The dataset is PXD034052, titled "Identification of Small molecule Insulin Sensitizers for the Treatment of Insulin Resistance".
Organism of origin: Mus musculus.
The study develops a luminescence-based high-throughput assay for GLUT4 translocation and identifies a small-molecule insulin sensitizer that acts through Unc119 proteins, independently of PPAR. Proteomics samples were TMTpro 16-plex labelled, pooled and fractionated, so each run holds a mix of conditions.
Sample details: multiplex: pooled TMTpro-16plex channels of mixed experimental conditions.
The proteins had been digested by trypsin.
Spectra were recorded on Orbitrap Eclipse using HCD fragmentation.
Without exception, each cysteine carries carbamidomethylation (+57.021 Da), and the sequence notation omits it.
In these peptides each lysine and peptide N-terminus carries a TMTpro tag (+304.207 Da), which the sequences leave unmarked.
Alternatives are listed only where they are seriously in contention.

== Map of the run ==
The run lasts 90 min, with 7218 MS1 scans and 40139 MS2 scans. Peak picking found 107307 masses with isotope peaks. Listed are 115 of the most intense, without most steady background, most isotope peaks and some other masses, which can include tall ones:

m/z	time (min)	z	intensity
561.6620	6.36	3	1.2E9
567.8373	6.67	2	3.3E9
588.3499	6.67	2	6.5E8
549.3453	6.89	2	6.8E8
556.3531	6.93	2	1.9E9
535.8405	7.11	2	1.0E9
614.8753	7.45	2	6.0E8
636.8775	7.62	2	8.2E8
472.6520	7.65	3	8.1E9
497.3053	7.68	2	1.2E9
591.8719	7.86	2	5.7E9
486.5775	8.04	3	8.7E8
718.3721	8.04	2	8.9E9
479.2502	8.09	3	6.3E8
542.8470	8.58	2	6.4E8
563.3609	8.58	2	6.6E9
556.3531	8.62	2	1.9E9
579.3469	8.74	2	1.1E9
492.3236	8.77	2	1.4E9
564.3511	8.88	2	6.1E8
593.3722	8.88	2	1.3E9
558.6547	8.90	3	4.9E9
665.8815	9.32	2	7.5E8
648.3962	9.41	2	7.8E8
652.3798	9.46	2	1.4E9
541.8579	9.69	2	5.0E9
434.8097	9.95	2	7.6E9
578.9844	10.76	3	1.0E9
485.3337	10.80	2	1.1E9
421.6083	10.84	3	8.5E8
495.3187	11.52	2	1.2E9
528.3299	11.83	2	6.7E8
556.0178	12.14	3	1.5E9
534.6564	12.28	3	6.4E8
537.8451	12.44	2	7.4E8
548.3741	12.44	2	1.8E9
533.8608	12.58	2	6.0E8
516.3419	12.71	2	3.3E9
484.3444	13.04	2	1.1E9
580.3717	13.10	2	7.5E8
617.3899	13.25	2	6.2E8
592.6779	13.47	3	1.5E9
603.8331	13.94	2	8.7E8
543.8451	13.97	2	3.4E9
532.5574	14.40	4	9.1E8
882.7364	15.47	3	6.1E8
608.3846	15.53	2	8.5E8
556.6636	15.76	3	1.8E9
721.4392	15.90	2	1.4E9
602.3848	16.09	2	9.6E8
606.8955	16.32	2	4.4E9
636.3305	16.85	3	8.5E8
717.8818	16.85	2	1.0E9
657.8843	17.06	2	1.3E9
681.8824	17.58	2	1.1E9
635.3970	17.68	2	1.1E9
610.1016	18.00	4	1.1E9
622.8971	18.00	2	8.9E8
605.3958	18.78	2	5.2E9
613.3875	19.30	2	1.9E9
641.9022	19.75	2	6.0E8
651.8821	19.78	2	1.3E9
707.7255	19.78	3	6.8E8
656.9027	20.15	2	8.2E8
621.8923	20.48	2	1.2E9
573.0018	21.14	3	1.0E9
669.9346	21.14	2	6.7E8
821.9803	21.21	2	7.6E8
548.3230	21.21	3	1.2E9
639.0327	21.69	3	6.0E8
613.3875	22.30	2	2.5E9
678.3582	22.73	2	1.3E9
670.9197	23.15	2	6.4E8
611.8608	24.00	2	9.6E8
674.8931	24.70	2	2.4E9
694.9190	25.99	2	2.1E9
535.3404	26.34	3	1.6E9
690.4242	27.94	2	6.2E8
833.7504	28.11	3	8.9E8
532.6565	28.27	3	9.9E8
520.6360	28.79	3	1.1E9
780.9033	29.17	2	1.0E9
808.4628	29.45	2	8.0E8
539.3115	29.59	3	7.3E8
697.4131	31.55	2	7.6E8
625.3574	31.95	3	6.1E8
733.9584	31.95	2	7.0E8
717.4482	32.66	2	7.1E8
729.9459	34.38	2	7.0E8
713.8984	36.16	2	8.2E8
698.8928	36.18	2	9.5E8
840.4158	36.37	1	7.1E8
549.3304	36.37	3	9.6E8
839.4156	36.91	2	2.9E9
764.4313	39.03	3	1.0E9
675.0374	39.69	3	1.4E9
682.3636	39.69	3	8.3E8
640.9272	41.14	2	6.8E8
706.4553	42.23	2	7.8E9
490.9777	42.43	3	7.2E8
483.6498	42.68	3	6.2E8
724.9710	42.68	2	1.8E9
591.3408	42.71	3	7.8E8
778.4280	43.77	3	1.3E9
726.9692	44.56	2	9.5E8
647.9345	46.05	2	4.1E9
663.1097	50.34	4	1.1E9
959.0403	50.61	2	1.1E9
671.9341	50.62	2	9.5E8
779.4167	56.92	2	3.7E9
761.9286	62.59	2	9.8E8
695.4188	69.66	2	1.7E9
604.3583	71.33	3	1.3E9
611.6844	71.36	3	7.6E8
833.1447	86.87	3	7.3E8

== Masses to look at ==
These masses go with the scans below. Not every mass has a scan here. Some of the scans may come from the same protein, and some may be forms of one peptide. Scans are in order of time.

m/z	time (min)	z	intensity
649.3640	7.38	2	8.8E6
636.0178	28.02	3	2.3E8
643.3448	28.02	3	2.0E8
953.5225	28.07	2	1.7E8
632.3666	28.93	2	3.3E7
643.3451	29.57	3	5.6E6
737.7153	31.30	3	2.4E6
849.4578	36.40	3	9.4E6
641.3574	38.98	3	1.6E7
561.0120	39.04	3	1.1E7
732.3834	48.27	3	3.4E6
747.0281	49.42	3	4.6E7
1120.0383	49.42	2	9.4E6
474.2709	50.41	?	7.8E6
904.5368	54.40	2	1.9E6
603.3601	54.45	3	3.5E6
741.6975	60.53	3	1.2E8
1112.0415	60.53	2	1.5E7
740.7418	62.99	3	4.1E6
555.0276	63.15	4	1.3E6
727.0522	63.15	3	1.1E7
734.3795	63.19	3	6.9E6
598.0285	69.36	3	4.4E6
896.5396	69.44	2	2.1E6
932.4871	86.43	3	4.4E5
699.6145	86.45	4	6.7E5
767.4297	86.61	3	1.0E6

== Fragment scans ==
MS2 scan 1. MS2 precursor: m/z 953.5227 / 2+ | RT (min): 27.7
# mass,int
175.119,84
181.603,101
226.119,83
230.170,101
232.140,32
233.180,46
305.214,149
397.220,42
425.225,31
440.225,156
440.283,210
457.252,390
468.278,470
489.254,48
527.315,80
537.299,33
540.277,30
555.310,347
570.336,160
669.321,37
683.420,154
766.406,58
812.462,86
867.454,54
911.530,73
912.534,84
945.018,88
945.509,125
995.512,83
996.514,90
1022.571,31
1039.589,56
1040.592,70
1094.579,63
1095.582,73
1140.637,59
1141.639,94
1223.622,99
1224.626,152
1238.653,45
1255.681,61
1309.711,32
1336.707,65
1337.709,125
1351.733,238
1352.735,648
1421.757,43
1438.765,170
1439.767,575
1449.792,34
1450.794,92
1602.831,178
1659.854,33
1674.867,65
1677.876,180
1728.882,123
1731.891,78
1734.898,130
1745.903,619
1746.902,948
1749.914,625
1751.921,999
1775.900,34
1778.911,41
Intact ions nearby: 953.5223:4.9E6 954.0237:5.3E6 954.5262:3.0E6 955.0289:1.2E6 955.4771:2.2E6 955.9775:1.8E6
Peptide call: YSPNTQVEILPQGR
How sure: 0.99
Annotated peaks: y1 at 175.12, y2 at 232.14, cleaved tag at 305.21, y4-NH3 at 440.23, a1 at 440.28, y4 at 457.25, b1 at 468.28, a2 at 527.32, b2-H2O at 537.30, int. PNTQV at 540.28, b2 at 555.31, y5 at 570.34, int. PNTQVE at 669.32, y6 at 683.42, b4 at 766.41, y7 at 812.46, b5 at 867.45, y8 at 911.53, y8 M+1 at 912.53, b6 at 995.51, b6 M+1 at 996.51, y9-NH3 at 1022.57, y9 at 1039.59, y9 M+1 at 1040.59, b7 at 1094.58, b7 M+1 at 1095.58, y10 at 1140.64, b8 at 1223.62, b9 at 1336.71, y12 at 1351.73, y13 at 1438.77, b10 at 1449.79

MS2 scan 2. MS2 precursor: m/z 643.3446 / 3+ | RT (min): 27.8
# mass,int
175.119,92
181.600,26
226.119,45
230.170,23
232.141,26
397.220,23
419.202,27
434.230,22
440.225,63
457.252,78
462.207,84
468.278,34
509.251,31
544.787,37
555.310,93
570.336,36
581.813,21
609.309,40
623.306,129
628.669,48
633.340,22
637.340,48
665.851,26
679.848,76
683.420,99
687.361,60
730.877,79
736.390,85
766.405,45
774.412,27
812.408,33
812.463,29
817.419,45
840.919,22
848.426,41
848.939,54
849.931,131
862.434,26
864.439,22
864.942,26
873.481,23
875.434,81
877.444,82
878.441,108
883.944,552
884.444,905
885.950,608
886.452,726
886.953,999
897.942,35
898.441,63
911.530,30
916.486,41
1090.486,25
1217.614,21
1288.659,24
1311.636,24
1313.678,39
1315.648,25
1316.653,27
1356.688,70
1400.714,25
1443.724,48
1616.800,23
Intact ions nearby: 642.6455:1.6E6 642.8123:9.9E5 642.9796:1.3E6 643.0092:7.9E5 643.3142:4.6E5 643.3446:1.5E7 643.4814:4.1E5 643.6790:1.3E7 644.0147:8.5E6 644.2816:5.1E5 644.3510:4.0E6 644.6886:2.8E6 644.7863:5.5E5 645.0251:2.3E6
Peptide call: unassigned

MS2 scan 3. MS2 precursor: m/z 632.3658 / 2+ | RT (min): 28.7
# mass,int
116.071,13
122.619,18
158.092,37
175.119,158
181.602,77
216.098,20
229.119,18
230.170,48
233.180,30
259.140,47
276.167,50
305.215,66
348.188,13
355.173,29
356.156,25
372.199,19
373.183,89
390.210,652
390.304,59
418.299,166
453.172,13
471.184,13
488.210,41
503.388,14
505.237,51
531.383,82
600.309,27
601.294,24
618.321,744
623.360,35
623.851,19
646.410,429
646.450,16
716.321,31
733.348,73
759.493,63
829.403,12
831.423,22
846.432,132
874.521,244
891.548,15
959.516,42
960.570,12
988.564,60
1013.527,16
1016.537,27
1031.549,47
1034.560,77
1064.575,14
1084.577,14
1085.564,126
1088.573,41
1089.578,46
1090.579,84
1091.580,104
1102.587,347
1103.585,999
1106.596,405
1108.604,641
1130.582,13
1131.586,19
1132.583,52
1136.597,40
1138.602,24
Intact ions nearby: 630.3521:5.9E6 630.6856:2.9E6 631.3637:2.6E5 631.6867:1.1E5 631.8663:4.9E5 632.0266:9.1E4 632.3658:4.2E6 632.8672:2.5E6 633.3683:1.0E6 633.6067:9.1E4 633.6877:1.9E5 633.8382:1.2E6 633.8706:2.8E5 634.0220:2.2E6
Peptide call: LLDIDNTR
How sure: 0.99
Annotated peaks: y1-NH3 at 158.09, y1 at 175.12, int. NT at 216.10, int. LD at 229.12, y2-NH3 at 259.14, y2 at 276.17, cleaved tag at 305.22, y3-H2O at 372.20, y3-NH3 at 373.18, y3 at 390.21, a1 at 390.30, b1 at 418.30, y4-NH3 at 488.21, a2 at 503.39, y4 at 505.24, b2 at 531.38, y5-H2O at 600.31, y5-NH3 at 601.29, y5 at 618.32, precursor-H2O^2 at 623.36, precursor-NH3^2 at 623.85, b3 at 646.41, y6-NH3 at 716.32, y6 at 733.35, b4 at 759.49, y7-NH3 at 829.40, y7 at 846.43, b5 at 874.52, a6 at 960.57, b6 at 988.56

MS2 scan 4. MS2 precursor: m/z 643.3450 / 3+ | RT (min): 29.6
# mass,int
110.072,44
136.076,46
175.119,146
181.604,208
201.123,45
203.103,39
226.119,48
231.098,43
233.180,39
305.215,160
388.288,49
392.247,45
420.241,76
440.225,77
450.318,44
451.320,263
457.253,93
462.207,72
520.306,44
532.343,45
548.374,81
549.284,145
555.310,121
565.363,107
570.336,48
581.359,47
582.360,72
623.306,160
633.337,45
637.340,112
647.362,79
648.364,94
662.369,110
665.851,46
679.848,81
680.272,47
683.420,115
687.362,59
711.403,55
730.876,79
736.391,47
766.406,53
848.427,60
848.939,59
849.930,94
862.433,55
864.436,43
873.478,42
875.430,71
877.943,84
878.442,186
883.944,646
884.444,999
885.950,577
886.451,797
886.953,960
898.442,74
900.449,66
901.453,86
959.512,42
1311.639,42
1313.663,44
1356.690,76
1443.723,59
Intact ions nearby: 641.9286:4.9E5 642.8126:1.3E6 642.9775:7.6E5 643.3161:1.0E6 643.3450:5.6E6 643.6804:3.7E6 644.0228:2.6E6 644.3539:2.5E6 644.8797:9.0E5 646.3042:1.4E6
Peptide call: YSPNTQVEILPQGR with a sodium ion in place of a proton (+21.982 Da) (unlocalised)
How sure: 0.40
Annotated peaks: immonium Y at 136.08, y1 at 175.12, cleaved tag at 305.22, y4-NH3 at 440.23, y4 at 457.25, b2 at 555.31, y5 at 570.34, precursor-H2O^3 at 637.34, y6 at 683.42, y12^2 at 687.36, y13^2 at 730.88, b4 at 766.41, y12-NH3 at 1356.69, y13-NH3 at 1443.72

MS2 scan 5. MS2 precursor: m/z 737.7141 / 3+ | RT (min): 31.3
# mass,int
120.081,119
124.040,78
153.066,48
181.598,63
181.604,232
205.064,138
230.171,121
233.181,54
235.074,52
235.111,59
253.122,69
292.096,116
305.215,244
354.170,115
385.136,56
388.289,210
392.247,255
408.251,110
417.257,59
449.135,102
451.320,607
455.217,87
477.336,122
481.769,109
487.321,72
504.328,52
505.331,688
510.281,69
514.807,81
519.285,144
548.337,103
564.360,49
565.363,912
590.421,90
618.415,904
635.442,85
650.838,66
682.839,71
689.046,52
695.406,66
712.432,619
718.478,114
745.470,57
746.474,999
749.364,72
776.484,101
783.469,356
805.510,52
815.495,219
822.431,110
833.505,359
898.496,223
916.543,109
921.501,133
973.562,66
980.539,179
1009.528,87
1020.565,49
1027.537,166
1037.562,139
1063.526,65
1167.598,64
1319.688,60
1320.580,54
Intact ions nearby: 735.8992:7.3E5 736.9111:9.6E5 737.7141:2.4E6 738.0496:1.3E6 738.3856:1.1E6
Peptide call: SILQSM(ox)GM(ox)EDAFNK
How sure: 0.99
Annotated peaks: immonium F at 120.08, int. M(ox)G at 205.06, int. SM(ox) at 235.07, int. SM(ox)G at 292.10, cleaved tag at 305.22, b1 at 392.25, int. GM(ox)ED at 449.14, y1 at 451.32, a2 at 477.34, b2-H2O at 487.32, b2 at 505.33, y2-NH3 at 548.34, y2 at 565.36, a3 at 590.42, b3 at 618.42, y3-NH3 at 695.41, y3 at 712.43, a4 at 718.48, b4 at 746.47, y4 at 783.47, a5 at 805.51, b5-H2O at 815.50, b5 at 833.51, y5 at 898.50, b6-CH4SO at 916.54, b7-CH4SO at 973.56, b6 at 980.54, y6-H2O at 1009.53, y6 at 1027.54, b7 at 1037.56, y8-CH4SO at 1167.60

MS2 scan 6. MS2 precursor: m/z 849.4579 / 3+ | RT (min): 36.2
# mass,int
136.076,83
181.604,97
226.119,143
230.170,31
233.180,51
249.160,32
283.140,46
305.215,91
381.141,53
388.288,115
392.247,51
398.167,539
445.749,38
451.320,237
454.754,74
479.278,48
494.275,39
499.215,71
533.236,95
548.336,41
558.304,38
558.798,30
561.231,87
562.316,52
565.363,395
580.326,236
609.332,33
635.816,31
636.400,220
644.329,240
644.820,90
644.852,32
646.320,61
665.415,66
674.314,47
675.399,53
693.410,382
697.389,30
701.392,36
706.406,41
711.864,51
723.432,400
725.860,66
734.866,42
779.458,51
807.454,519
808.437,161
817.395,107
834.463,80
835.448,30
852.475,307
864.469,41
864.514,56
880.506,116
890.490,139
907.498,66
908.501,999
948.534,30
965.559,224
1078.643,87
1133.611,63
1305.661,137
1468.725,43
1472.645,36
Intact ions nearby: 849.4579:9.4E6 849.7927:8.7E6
Peptide call: SSTINTPQGDYLLESANK
How sure: 0.99
Annotated peaks: immonium Y at 136.08, int. PQ at 226.12, int. PQG at 283.14, cleaved tag at 305.22, b1 at 392.25, int. PQGD at 398.17, y1 at 451.32, b2 at 479.28, y2-NH3 at 548.34, int. PQGDY at 561.23, b3-H2O at 562.32, y2 at 565.36, b3 at 580.33, y3 at 636.40, a4 at 665.42, int. PQGDYL at 674.31, b4-H2O at 675.40, b4 at 693.41, y4-NH3 at 706.41, y4 at 723.43, a5 at 779.46, b5 at 807.45, y5-H2O at 834.46, y5-NH3 at 835.45, y5 at 852.48, a6 at 880.51, b6-H2O at 890.49, b6 at 908.50, y6-NH3 at 948.53, y6 at 965.56, y7 at 1078.64, b8 at 1133.61, b10 at 1305.66, b11 at 1468.73

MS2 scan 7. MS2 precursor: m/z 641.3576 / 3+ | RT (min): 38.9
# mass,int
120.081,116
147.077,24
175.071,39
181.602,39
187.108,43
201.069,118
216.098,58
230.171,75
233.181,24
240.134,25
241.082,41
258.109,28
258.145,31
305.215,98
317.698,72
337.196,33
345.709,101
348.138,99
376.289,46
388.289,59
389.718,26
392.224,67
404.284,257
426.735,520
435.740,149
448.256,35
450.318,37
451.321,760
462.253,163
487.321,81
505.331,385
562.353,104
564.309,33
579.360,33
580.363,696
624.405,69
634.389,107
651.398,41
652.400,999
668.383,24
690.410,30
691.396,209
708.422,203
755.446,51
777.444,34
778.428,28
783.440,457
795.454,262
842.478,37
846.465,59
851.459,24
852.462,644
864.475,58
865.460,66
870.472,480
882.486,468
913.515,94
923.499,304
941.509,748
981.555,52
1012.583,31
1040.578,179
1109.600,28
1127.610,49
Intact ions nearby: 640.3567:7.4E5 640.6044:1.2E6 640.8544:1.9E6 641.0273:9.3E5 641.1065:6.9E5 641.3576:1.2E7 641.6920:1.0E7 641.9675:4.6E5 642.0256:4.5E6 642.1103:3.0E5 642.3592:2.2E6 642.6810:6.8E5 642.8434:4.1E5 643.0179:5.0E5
Peptide call: VTFMSAVSSQEK
How sure: 0.99
Annotated peaks: immonium F at 120.08, int. SS-CO at 147.08, int. SS at 175.07, int. VS at 187.11, int. SQ at 216.10, int. SAV-H2O at 240.13, int. QE at 258.11, int. SAV at 258.15, cleaved tag at 305.22, y3-H2O^2 at 345.71, a1 at 376.29, y4-NH3^2 at 389.72, b1 at 404.28, y1 at 451.32, b2-H2O at 487.32, b2 at 505.33, y2-H2O at 562.35, y2 at 580.36, a3 at 624.41, b3-H2O at 634.39, b3 at 652.40, y3-H2O at 690.41, y3-NH3 at 691.40, y3 at 708.42, a4 at 755.45, y4-H2O at 777.44, y4-NH3 at 778.43, b4 at 783.44, y4 at 795.45, a5 at 842.48, b5-H2O at 852.46, y5-H2O at 864.48, y5-NH3 at 865.46, b5 at 870.47, y5 at 882.49, a6 at 913.52, b6-H2O at 923.50, b6 at 941.51, y6 at 981.56, a7 at 1012.58, b7 at 1040.58, b8-H2O at 1109.60, b8 at 1127.61

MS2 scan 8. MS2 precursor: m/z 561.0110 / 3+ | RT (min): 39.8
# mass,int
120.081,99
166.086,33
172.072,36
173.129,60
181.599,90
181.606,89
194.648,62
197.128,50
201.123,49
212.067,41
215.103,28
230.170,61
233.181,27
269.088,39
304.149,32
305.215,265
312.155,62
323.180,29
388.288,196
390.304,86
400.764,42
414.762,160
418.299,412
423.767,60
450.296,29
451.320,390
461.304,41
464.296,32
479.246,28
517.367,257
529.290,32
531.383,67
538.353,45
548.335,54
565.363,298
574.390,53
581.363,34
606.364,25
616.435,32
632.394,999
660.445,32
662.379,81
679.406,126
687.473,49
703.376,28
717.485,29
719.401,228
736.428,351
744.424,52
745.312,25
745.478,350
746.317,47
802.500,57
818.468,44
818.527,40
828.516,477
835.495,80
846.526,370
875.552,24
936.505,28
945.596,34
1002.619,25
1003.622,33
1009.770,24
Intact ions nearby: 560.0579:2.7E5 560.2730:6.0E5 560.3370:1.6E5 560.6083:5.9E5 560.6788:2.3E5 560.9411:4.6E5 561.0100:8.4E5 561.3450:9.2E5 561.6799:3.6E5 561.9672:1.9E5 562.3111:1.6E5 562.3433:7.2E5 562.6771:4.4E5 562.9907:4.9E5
Peptide call: IVDLTVGNNK
How sure: 0.99
Annotated peaks: int. GN at 172.07, int. TV-CO at 173.13, int. TV at 201.12, int. VD at 215.10, cleaved tag at 305.22, a1 at 390.30, b1 at 418.30, y1 at 451.32, b2 at 517.37, y2-NH3 at 548.34, y2 at 565.36, b3 at 632.39, y3-NH3 at 662.38, y3 at 679.41, a4 at 717.49, y4-NH3 at 719.40, y4 at 736.43, b4 at 745.48, y5-NH3 at 818.47, a5 at 818.53, b5-H2O at 828.52, y5 at 835.50, b5 at 846.53, b6 at 945.60, b7 at 1002.62

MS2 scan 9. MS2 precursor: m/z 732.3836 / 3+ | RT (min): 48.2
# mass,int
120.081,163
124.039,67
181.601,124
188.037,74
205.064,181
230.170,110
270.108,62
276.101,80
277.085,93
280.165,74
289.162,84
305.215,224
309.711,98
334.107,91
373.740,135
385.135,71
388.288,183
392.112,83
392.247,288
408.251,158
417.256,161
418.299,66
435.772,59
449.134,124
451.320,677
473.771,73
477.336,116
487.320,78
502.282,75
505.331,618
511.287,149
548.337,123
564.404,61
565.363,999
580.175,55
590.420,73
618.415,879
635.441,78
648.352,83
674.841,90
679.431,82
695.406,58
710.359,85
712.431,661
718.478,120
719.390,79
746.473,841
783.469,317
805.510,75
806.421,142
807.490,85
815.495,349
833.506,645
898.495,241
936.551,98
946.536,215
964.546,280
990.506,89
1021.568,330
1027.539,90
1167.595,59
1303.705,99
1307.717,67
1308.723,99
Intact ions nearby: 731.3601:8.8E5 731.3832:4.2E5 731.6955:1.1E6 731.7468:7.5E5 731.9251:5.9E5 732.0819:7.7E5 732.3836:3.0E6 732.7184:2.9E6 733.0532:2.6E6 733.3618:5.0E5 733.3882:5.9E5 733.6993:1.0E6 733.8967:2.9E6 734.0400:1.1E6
Against scan 5, this peptide measures about 15.99 Da lighter. Recurring here: scan 5's b4, b5, y1, y2, y3, y4, y5 and y6. Moved by the same mass: scan 5's b6 to 964.55, b7 to 1021.57.
Peptide call: SILQSMGM(ox)EDAFNK
How sure: 0.99
Annotated peaks: immonium F at 120.08, int. GM(ox) at 205.06, int. SMG at 276.10, int. M(ox)E at 277.09, cleaved tag at 305.22, int. GM(ox)E at 334.11, int. M(ox)ED at 392.11, b1 at 392.25, int. GM(ox)ED at 449.13, y1 at 451.32, a2 at 477.34, b2-H2O at 487.32, b2 at 505.33, y2-NH3 at 548.34, y2 at 565.36, a3 at 590.42, b3 at 618.42, y3-NH3 at 695.41, y3 at 712.43, a4 at 718.48, b4 at 746.47, y4 at 783.47, a5 at 805.51, b5-H2O at 815.50, b5 at 833.51, y5 at 898.50, a6 at 936.55, b6-H2O at 946.54, b6 at 964.55, b7 at 1021.57, y6 at 1027.54, y8-CH4SO at 1167.60
Likely co-fragmented peptide: DIDASPSPLSVQDLK, 3+, precursor 731.75. Ions: y2 at 564.40, b3 at 648.35, y3 at 679.43, b4 at 719.39, b5 at 806.42, y4 at 807.49, b7 at 990.51

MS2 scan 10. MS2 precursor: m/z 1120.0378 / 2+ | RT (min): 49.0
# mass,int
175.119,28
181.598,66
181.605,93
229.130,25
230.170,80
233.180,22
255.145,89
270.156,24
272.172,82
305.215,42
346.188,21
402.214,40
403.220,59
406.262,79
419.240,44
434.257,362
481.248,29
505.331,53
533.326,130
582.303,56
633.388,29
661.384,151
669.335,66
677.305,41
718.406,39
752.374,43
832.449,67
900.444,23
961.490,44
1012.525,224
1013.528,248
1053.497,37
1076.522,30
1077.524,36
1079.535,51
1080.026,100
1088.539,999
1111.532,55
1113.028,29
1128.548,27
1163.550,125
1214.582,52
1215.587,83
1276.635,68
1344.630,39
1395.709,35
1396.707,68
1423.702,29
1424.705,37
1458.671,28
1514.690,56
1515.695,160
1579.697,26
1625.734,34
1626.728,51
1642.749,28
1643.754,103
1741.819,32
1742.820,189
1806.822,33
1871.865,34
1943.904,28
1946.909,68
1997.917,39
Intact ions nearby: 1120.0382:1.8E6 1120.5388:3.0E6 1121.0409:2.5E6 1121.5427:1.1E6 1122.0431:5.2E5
Peptide call: EVQGNESDLFM(ox)SYFPR
How sure: 0.99
Annotated peaks: y1 at 175.12, y2-NH3 at 255.15, y2 at 272.17, cleaved tag at 305.22, y3-NH3 at 402.21, a1 at 406.26, y3 at 419.24, b1 at 434.26, a2 at 505.33, b2 at 533.33, y4 at 582.30, a3 at 633.39, b3 at 661.38, y5 at 669.34, b4 at 718.41, y6-CH4SO at 752.37, b5 at 832.45, b6 at 961.49, y8-CH4SO at 1012.53, y8-CH4SO M+1 at 1013.53, y8 at 1076.52, y8 M+1 at 1077.52, precursor-NH3^2 at 1111.53, b8 at 1163.55, y10-CH4SO at 1214.58, b9 at 1276.64, a10 at 1395.71, b10 at 1423.70, b10 M+1 at 1424.71, y13-CH4SO at 1514.69, y14-CH4SO at 1642.75, y15-CH4SO at 1741.82

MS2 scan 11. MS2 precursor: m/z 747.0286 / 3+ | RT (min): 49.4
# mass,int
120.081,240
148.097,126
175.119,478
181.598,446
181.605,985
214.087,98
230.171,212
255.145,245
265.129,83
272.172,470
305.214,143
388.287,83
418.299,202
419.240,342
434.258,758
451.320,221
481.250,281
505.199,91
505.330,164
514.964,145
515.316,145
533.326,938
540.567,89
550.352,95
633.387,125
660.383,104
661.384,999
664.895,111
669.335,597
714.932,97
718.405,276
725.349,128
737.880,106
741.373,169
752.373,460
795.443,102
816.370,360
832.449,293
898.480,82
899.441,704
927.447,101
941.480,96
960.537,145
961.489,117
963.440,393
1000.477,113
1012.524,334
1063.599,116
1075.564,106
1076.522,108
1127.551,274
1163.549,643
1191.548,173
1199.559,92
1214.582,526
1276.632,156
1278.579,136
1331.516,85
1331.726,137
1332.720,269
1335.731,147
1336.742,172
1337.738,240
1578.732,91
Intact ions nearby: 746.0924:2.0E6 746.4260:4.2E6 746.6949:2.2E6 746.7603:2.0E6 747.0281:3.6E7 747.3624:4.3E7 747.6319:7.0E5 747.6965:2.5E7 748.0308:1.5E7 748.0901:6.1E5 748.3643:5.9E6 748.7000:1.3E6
Same neutral mass as scan 10, at another charge and at about the same time. The peaks in common include scan 10's b6, b8, b9, y1, y2, y3, y5 and y8.
Peptide call: EVQGNESDLFM(ox)SYFPR
How sure: 0.99
Annotated peaks: immonium F at 120.08, y1 at 175.12, y2-NH3 at 255.15, y2 at 272.17, cleaved tag at 305.21, y3 at 419.24, b1 at 434.26, a2 at 505.33, b2-H2O at 515.32, b2 at 533.33, a3 at 633.39, b3 at 661.38, y5 at 669.34, b4 at 718.41, y6-CH4SO at 752.37, y6 at 816.37, b5 at 832.45, y7-CH4SO at 899.44, b6 at 961.49, y7 at 963.44, y8-CH4SO at 1012.52, y8 at 1076.52, y9-CH4SO at 1127.55, b8 at 1163.55, y9 at 1191.55, y10-CH4SO at 1214.58, b9 at 1276.63, y10 at 1278.58

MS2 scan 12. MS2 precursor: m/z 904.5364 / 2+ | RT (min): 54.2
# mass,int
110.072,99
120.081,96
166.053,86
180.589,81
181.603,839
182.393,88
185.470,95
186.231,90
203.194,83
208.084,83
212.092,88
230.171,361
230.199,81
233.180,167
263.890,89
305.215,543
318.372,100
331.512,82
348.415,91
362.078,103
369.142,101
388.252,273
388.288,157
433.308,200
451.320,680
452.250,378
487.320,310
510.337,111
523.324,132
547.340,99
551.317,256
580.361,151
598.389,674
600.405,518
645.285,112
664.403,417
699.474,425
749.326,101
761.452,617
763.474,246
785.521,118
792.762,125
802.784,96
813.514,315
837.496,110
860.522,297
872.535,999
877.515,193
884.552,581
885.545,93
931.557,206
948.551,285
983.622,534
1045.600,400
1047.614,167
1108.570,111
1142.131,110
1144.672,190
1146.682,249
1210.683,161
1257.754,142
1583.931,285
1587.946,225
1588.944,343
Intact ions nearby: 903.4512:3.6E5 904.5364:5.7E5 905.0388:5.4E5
Peptide call: M(ox)VLVNAVYFK
How sure: 0.99
Annotated peaks: immonium F at 120.08, cleaved tag at 305.22, y1-H2O at 433.31, y1 at 451.32, b1 at 452.25, b2-CH4SO at 487.32, a2 at 523.32, b2 at 551.32, y2 at 598.39, b3-CH4SO at 600.41, b3 at 664.40, b4-CH4SO at 699.47, y3 at 761.45, b4 at 763.47, b5-CH4SO at 813.51, y4 at 860.52, precursor-CH4SO^2 at 872.54, b5 at 877.52, b6-CH4SO at 884.55, y5 at 931.56, b6 at 948.55, b7-CH4SO at 983.62, y6 at 1045.60, b7 at 1047.61, y7 at 1144.67, b8-CH4SO at 1146.68, b8 at 1210.68, y8 at 1257.75

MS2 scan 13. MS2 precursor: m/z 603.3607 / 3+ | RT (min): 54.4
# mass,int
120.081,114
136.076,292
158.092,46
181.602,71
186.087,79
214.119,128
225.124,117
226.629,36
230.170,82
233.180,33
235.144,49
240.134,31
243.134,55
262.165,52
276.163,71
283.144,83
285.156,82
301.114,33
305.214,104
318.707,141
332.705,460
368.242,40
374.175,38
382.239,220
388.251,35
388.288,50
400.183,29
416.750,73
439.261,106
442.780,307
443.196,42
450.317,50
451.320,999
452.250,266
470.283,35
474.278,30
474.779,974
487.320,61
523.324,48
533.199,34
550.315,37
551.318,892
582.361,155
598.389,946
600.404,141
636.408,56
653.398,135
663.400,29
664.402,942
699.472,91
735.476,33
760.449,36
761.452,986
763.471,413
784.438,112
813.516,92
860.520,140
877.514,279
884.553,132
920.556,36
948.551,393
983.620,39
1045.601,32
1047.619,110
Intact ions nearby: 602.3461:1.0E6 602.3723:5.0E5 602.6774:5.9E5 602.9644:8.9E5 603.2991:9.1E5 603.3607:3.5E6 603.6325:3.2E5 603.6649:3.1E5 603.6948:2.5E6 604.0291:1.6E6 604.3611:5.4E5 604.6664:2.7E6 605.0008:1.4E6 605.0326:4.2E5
The same neutral mass as scan 12, in a different charge state and at about the same time. The peaks in common include that scan's b5, b6, b7, y1, y2, y3, y4 and y6.
Peptide call: M(ox)VLVNAVYFK
How sure: 0.99
Annotated peaks: immonium F at 120.08, immonium Y at 136.08, int. NA-CO at 158.09, int. NA at 186.09, int. VN at 214.12, int. VNA at 285.16, cleaved tag at 305.21, y1 at 451.32, b1 at 452.25, b2-CH4SO at 487.32, a2 at 523.32, b2 at 551.32, y2 at 598.39, b3-CH4SO at 600.40, a3 at 636.41, b3 at 664.40, b4-CH4SO at 699.47, a4 at 735.48, y3 at 761.45, b4 at 763.47, b5-CH4SO at 813.52, y4 at 860.52, b5 at 877.51, b6-CH4SO at 884.55, a6 at 920.56, b6 at 948.55, b7-CH4SO at 983.62, y6 at 1045.60, b7 at 1047.62

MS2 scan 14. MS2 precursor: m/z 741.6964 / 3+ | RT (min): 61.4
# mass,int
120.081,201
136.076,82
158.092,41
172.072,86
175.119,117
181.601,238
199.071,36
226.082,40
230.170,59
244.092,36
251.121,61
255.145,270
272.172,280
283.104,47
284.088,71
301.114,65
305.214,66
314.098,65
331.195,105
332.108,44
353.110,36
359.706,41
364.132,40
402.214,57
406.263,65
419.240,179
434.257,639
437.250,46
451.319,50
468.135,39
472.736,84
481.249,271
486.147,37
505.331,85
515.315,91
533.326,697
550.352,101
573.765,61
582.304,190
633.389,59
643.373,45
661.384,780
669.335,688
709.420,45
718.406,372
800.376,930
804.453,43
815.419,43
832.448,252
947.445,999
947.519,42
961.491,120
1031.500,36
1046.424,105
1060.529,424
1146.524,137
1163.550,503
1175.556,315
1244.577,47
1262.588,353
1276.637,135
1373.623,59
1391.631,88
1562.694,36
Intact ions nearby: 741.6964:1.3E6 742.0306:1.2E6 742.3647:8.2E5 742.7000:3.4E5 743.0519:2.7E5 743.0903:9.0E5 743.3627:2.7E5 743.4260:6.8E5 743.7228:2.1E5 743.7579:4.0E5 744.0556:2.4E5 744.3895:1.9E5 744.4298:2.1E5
Compared with scan 10, this peptide measures about 15.99 Da lighter. Shared peaks include that scan's b6, b8, b9, y1, y2, y3, y4 and y5. Shifted by that mass: that scan's y8 to 1060.53.
Peptide call: EVQGNESDLFMSYFPR
How sure: 0.99
Annotated peaks: immonium F at 120.08, immonium Y at 136.08, y1-NH3 at 158.09, int. GN at 172.07, y1 at 175.12, int. NE-H2O at 226.08, int. NE at 244.09, y2-NH3 at 255.15, y2 at 272.17, int. GNE-H2O at 283.10, int. GNE at 301.11, cleaved tag at 305.21, int. ESD-H2O at 314.10, int. ESD at 332.11, y3-NH3 at 402.21, a1 at 406.26, y3 at 419.24, b1 at 434.26, a2 at 505.33, b2-H2O at 515.32, b2 at 533.33, y4 at 582.30, a3 at 633.39, b3-H2O at 643.37, b3 at 661.38, y5 at 669.34, b4 at 718.41, y6 at 800.38, a5 at 804.45, b5-NH3 at 815.42, b5 at 832.45, y7 at 947.45, b6 at 961.49, b7-NH3 at 1031.50, y8 at 1060.53, b8-NH3 at 1146.52, b8 at 1163.55, y9 at 1175.56, y10-H2O at 1244.58, y10 at 1262.59, b9 at 1276.64, y11-H2O at 1373.62, y11 at 1391.63, y13 at 1562.69

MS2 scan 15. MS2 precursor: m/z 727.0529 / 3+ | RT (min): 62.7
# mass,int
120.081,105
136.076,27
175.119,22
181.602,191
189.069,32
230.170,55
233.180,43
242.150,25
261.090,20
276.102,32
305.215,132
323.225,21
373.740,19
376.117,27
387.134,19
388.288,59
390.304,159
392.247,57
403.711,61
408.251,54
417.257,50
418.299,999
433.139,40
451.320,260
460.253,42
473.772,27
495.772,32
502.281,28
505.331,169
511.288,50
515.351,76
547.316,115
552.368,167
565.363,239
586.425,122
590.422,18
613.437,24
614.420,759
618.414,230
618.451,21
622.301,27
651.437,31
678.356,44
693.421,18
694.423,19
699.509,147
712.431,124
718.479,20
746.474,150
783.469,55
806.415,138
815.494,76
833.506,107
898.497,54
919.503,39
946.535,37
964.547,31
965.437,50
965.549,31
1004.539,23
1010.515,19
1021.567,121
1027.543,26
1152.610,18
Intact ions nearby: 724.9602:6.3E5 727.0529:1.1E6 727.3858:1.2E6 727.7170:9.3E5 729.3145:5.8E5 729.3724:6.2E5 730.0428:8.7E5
Compared with scan 9, this peptide measures about 15.99 Da lighter. Shared peaks include scan 9's b6, b7, y1, y2, y3, y4, y5 and y6.
Peptide call: SILQSMGMEDAFNK
How sure: 0.99
Annotated peaks: immonium F at 120.08, int. SMG at 276.10, cleaved tag at 305.22, int. MED at 376.12, b1 at 392.25, int. GMED at 433.14, y1 at 451.32, b2 at 505.33, y2 at 565.36, a3 at 590.42, b3 at 618.41, y3-H2O at 694.42, y3 at 712.43, a4 at 718.48, b4 at 746.47, y4 at 783.47, b5-H2O at 815.49, b5 at 833.51, y5 at 898.50, b6-H2O at 946.54, b6 at 964.55, b6 M+1 at 965.55, b7-NH3 at 1004.54, y6-NH3 at 1010.52, b7 at 1021.57, y6 at 1027.54, b8 at 1152.61

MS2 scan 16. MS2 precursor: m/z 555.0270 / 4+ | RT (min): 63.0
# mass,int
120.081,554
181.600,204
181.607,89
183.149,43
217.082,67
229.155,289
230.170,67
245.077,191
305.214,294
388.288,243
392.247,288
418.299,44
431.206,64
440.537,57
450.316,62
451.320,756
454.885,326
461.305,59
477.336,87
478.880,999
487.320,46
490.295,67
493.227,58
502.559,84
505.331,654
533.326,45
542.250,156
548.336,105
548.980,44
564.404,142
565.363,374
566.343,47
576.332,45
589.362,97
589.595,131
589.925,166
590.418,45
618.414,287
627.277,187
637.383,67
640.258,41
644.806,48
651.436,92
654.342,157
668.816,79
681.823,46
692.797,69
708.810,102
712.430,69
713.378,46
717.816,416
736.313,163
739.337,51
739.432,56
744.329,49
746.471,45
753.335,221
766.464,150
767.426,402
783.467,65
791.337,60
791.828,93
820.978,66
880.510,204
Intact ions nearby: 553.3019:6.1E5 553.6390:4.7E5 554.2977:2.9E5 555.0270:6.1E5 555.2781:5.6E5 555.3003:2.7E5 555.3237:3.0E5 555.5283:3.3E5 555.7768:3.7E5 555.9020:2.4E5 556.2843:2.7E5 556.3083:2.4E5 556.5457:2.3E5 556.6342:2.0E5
Compared with scan 15, this peptide measures about 37.94 Da heavier. The peaks in common include scan 15's b1, b2, b3, b4, y1, y2, y3 and y4.
Peptide call: SILQSMGMEDAFNK with a calcium ion in place of two protons (+37.947 Da) (unlocalised)
How sure: 0.90
Annotated peaks: immonium F at 120.08, cleaved tag at 305.21, b1 at 392.25, y1 at 451.32, a2 at 477.34, b2-H2O at 487.32, b2 at 505.33, y2-NH3 at 548.34, y2 at 565.36, a3 at 590.42, b3 at 618.41, y8^2 at 627.28, y9^2 at 692.80, y3 at 712.43, y10^2 at 736.31, b4 at 746.47, y4 at 783.47, y11-H2O^2 at 791.34, y11-NH3^2 at 791.83

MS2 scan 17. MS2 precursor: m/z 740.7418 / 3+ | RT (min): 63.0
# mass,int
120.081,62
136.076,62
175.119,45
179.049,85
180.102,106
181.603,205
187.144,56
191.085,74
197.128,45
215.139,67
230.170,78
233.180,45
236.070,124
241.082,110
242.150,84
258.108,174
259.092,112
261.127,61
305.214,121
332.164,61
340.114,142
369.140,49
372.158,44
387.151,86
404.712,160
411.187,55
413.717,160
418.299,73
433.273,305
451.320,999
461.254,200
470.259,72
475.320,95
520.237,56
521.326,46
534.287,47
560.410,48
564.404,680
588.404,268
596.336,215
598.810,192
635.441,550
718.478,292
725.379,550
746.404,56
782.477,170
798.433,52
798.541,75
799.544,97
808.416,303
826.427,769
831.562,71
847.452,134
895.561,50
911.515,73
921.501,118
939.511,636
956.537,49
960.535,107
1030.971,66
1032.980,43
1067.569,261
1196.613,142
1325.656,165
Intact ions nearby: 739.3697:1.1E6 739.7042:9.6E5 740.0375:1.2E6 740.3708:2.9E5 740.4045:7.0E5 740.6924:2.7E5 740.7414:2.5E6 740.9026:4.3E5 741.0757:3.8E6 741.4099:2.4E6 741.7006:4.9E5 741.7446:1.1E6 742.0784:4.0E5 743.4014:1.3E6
Peptide call: QYETLQEELM(ox)ALK
How sure: 0.99
Annotated peaks: immonium Y at 136.08, int. TL-CO at 187.14, int. TL-H2O at 197.13, int. TL at 215.14, int. EE-H2O at 241.08, int. LQ at 242.15, int. QE at 258.11, int. EE at 259.09, int. LM(ox) at 261.13, cleaved tag at 305.21, int. LM(ox)A at 332.16, int. QEE-H2O at 369.14, int. QEE at 387.15, b1 at 433.27, y1 at 451.32, y2 at 564.40, b2 at 596.34, y3 at 635.44, y4-CH4SO at 718.48, b3 at 725.38, y4 at 782.48, a4 at 798.43, b4-H2O at 808.42, b4 at 826.43, y5-CH4SO at 831.56, y5 at 895.56, a5 at 911.52, b5-H2O at 921.50, b5 at 939.51, b6 at 1067.57, b7 at 1196.61, b8 at 1325.66

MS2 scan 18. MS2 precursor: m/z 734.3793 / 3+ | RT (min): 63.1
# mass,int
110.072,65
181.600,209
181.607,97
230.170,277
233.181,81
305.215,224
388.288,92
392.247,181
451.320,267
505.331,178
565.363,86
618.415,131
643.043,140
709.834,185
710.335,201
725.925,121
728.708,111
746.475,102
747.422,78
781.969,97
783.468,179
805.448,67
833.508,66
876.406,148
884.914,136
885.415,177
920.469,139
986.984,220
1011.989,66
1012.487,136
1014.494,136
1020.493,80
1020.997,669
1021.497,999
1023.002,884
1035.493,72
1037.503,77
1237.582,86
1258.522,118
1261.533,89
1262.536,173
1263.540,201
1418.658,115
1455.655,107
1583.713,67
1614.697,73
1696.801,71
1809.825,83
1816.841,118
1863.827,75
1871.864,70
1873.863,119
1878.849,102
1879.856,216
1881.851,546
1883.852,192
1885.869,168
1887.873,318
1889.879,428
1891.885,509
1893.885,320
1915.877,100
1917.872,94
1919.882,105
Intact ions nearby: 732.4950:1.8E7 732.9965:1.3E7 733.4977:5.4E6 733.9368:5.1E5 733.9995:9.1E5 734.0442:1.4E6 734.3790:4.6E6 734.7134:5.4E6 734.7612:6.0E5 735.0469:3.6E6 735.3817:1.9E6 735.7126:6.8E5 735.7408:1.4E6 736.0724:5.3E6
Against scan 15, this peptide measures about 21.98 Da heavier. Recurring here: that scan's b1, b2, b3, b4, b5, y1, y2 and y4.
Peptide call: SILQSMGMEDAFNK and a sodium ion in place of a proton (+21.982 Da), position not fixed by the fragments
How sure: 0.90
Annotated peaks: cleaved tag at 305.22, b1 at 392.25, y1 at 451.32, b2 at 505.33, y2 at 565.36, b3 at 618.42, precursor-NH3^3 at 728.71, b4 at 746.48, y4 at 783.47, b5 at 833.51, y8 at 1237.58, b10 at 1418.66, y10 at 1455.66, y11 at 1583.71, y12 at 1696.80

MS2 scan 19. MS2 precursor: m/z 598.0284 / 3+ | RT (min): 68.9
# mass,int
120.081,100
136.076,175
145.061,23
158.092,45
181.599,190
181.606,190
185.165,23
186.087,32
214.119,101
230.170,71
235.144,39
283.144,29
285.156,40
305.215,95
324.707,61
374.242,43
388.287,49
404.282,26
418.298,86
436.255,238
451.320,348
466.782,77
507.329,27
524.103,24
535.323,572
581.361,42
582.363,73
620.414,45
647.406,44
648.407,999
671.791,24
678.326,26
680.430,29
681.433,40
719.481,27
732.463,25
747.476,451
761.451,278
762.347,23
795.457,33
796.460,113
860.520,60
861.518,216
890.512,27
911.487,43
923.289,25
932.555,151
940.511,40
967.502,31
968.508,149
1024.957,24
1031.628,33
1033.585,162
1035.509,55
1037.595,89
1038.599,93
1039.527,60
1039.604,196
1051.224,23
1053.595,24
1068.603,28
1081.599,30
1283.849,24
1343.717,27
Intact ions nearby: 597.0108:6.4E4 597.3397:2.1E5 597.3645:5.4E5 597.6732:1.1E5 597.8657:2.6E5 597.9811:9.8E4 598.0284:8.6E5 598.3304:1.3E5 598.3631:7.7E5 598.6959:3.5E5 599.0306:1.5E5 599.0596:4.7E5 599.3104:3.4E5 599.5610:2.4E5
Relative to scan 12, this peptide measures about 15.99 Da lighter. The peaks in common include that scan's y1, y3 and y4. Shifted by that mass: scan 12's b1 to 436.26, b2 to 535.32, b3 to 648.41, b4 to 747.48, b5 to 861.52.
Peptide call: MVLVNAVYFK
How sure: 0.99
Annotated peaks: immonium F at 120.08, immonium Y at 136.08, int. NA-CO at 158.09, int. NA at 186.09, int. VN at 214.12, int. VNA at 285.16, cleaved tag at 305.22, b1 at 436.26, y1 at 451.32, a2 at 507.33, b2 at 535.32, y2-NH3 at 581.36, a3 at 620.41, b3 at 648.41, a4 at 719.48, b4 at 747.48, y3 at 761.45, y4 at 860.52, b5 at 861.52, b6 at 932.56, b7 at 1031.63

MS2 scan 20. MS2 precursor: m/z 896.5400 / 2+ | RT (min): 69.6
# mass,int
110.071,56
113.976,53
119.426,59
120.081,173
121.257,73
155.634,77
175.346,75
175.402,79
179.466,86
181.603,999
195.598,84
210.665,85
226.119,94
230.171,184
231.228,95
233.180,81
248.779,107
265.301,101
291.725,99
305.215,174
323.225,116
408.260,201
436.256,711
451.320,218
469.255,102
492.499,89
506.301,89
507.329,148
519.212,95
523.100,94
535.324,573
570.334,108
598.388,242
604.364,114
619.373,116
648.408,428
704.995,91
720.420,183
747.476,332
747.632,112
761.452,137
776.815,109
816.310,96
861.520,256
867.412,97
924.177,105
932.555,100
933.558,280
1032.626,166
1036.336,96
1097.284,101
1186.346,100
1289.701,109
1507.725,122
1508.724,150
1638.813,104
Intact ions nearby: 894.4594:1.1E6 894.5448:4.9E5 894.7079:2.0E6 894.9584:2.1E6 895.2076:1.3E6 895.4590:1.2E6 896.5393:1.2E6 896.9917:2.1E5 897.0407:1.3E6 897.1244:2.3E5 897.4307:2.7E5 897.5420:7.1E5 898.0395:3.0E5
Same neutral mass as scan 19, in a different charge state. Recurring here: scan 19's b1, b2, b3, b4, b5, b6, y1 and y3.
Peptide call: MVLVNAVYFK
How sure: 0.99
Annotated peaks: immonium F at 120.08, cleaved tag at 305.22, a1 at 408.26, b1 at 436.26, y1 at 451.32, a2 at 507.33, b2 at 535.32, y2 at 598.39, b3 at 648.41, b4 at 747.48, y3 at 761.45, b5 at 861.52, b6 at 932.56

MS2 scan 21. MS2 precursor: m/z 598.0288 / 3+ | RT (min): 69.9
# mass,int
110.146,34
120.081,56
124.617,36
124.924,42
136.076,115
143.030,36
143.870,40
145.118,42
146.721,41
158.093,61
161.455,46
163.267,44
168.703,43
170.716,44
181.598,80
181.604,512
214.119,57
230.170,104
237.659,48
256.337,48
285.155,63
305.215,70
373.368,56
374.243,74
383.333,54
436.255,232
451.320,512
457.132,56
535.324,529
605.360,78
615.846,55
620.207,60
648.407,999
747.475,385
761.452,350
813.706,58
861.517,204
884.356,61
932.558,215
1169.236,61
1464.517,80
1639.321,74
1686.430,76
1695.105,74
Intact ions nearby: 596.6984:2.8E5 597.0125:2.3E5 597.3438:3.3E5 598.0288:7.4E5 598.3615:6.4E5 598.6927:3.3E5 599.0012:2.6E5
The same neutral mass as scan 20, in a different charge state and at about the same time. Recurring here: scan 20's b1, b2, b3, b4, b5, b6, y1 and y3.
Peptide call: MVLVNAVYFK
How sure: 0.99
Annotated peaks: immonium F at 120.08, immonium Y at 136.08, int. VN at 214.12, int. VNA at 285.16, cleaved tag at 305.22, b1 at 436.26, y1 at 451.32, b2 at 535.32, b3 at 648.41, b4 at 747.48, y3 at 761.45, b5 at 861.52, b6 at 932.56

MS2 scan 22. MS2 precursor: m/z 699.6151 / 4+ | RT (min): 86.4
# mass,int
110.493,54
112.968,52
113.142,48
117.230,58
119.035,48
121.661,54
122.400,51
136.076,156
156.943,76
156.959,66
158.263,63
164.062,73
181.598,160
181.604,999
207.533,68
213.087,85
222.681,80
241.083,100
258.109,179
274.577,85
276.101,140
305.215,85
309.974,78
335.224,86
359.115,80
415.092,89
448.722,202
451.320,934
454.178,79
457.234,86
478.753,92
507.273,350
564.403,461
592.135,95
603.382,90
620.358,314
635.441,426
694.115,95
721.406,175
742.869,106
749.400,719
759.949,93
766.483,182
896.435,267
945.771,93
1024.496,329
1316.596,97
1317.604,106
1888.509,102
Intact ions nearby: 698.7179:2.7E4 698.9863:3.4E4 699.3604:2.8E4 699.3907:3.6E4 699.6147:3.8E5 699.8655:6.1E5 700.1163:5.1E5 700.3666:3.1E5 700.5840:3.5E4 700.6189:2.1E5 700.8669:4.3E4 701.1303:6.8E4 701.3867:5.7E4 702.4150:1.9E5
Against scan 17, the neutral mass is about 575.23 Da heavier. Recurring here: scan 17's y1, y2 and y3.
Peptide call: SDLEM(ox)QYETLQEELMALK
How sure: 0.99
Annotated peaks: immonium Y at 136.08, int. QE at 258.11, int. M(ox)Q at 276.10, cleaved tag at 305.22, y1 at 451.32, b2 at 507.27, y2 at 564.40, b3 at 620.36, y3 at 635.44, a4 at 721.41, b4 at 749.40, y4 at 766.48, b5 at 896.44, b6 at 1024.50, b8 at 1316.60, b8 M+1 at 1317.60

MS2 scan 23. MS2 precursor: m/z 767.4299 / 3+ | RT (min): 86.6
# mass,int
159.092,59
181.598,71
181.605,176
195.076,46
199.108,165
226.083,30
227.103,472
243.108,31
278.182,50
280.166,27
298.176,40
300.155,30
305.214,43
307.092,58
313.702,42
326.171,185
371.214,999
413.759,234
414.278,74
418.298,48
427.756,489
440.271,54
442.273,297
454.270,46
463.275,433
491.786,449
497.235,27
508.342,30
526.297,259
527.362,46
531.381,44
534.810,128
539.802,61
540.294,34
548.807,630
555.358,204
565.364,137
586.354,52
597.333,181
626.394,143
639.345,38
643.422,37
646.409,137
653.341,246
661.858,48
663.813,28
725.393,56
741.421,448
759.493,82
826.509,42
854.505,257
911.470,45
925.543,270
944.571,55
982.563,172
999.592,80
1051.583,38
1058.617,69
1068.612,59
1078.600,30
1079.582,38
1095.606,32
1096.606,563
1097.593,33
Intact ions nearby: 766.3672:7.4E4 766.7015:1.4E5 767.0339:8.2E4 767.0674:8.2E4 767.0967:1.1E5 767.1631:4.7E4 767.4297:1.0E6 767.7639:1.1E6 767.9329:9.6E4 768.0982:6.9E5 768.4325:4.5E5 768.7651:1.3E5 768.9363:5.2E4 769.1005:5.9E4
Peptide call: ILDLGQNIFAWCGGK
How sure: 0.90
Annotated peaks: immonium W at 159.09, cleaved tag at 305.21, b1 at 418.30, y2 at 508.34, b2 at 531.38, y3 at 565.36, b3 at 646.41, y4 at 725.39, b4 at 759.49, y5 at 911.47, b6 at 944.57, b7 at 1058.62

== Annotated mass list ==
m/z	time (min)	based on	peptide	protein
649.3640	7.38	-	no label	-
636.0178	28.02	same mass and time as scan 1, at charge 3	YSPNTQVEILPQGR	Capg
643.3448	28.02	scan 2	no label	-
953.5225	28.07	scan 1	YSPNTQVEILPQGR	Capg
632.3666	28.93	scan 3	LLDIDNTR	KRT9 of Homo sapiens (or a close relative), a contaminant
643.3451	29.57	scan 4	YSPNTQVEILPQGR + a sodium ion in place of a proton (+21.982 Da) (site open) (only a guess)	Capg, if the peptide is right
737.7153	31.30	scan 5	SILQSM(ox)GM(ox)EDAFNK	Serpinb2
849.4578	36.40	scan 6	SSTINTPQGDYLLESANK	Serpinb2
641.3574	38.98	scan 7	VTFMSAVSSQEK	Lnpep
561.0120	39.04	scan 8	IVDLTVGNNK	KRT9 of Homo sapiens (or a close relative), a contaminant
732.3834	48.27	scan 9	SILQSMGM(ox)EDAFNK	Serpinb2
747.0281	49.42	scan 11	EVQGNESDLFM(ox)SYFPR	Capg
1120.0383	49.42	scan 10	EVQGNESDLFM(ox)SYFPR	Capg
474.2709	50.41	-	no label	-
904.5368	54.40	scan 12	M(ox)VLVNAVYFK	Serpinb2 (or a close relative)
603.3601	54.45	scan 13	M(ox)VLVNAVYFK	Serpinb2 (or a close relative)
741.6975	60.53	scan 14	EVQGNESDLFMSYFPR	Capg
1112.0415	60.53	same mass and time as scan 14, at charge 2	EVQGNESDLFMSYFPR	Capg
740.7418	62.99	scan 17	QYETLQEELM(ox)ALK	KRT9 of Homo sapiens (or a close relative), a contaminant
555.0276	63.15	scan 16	SILQSMGMEDAFNK, carrying a calcium ion in place of two protons (+37.947 Da) at an undetermined site	Serpinb2
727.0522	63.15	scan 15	SILQSMGMEDAFNK	Serpinb2
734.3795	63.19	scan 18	SILQSMGMEDAFNK plus a sodium ion in place of a proton (+21.982 Da), site not determined	Serpinb2
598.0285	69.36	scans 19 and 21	MVLVNAVYFK	Serpinb2 (or a close relative)
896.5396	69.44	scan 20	MVLVNAVYFK	Serpinb2 (or a close relative)
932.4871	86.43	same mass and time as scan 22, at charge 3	SDLEM(ox)QYETLQEELMALK	KRT9 of Homo sapiens (or a close relative), a contaminant
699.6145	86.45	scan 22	SDLEM(ox)QYETLQEELMALK	KRT9 of Homo sapiens (or a close relative), a contaminant
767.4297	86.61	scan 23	ILDLGQNIFAWCGGK	Capg

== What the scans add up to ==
- Scans 1, 10, 11, 14 and 23: 3 peptides of Macrophage-capping protein (Capg, P24452). These scans cover residues 97-112, 169-183 and 326-339 of its 352 residues. Scan 4 may belong here too.
- Scans 3, 8, 17 and 22: 4 peptides of Keratin, type I cytoskeletal 9 (KRT9, P35527, Homo sapiens), a common contaminant. These scans cover residues 215-224, 226-233 and 272-289 of its 623 residues.
- Scans 5, 6, 9, 12, 13, 15, 16, 18, 19, 20 and 21: 3 peptides of Plasminogen activator inhibitor 2, macrophage (Serpinb2, P12388). These scans cover residues 111-128, 196-205 and 322-335 of its 415 residues. 1 of the peptides could also come from a close relative.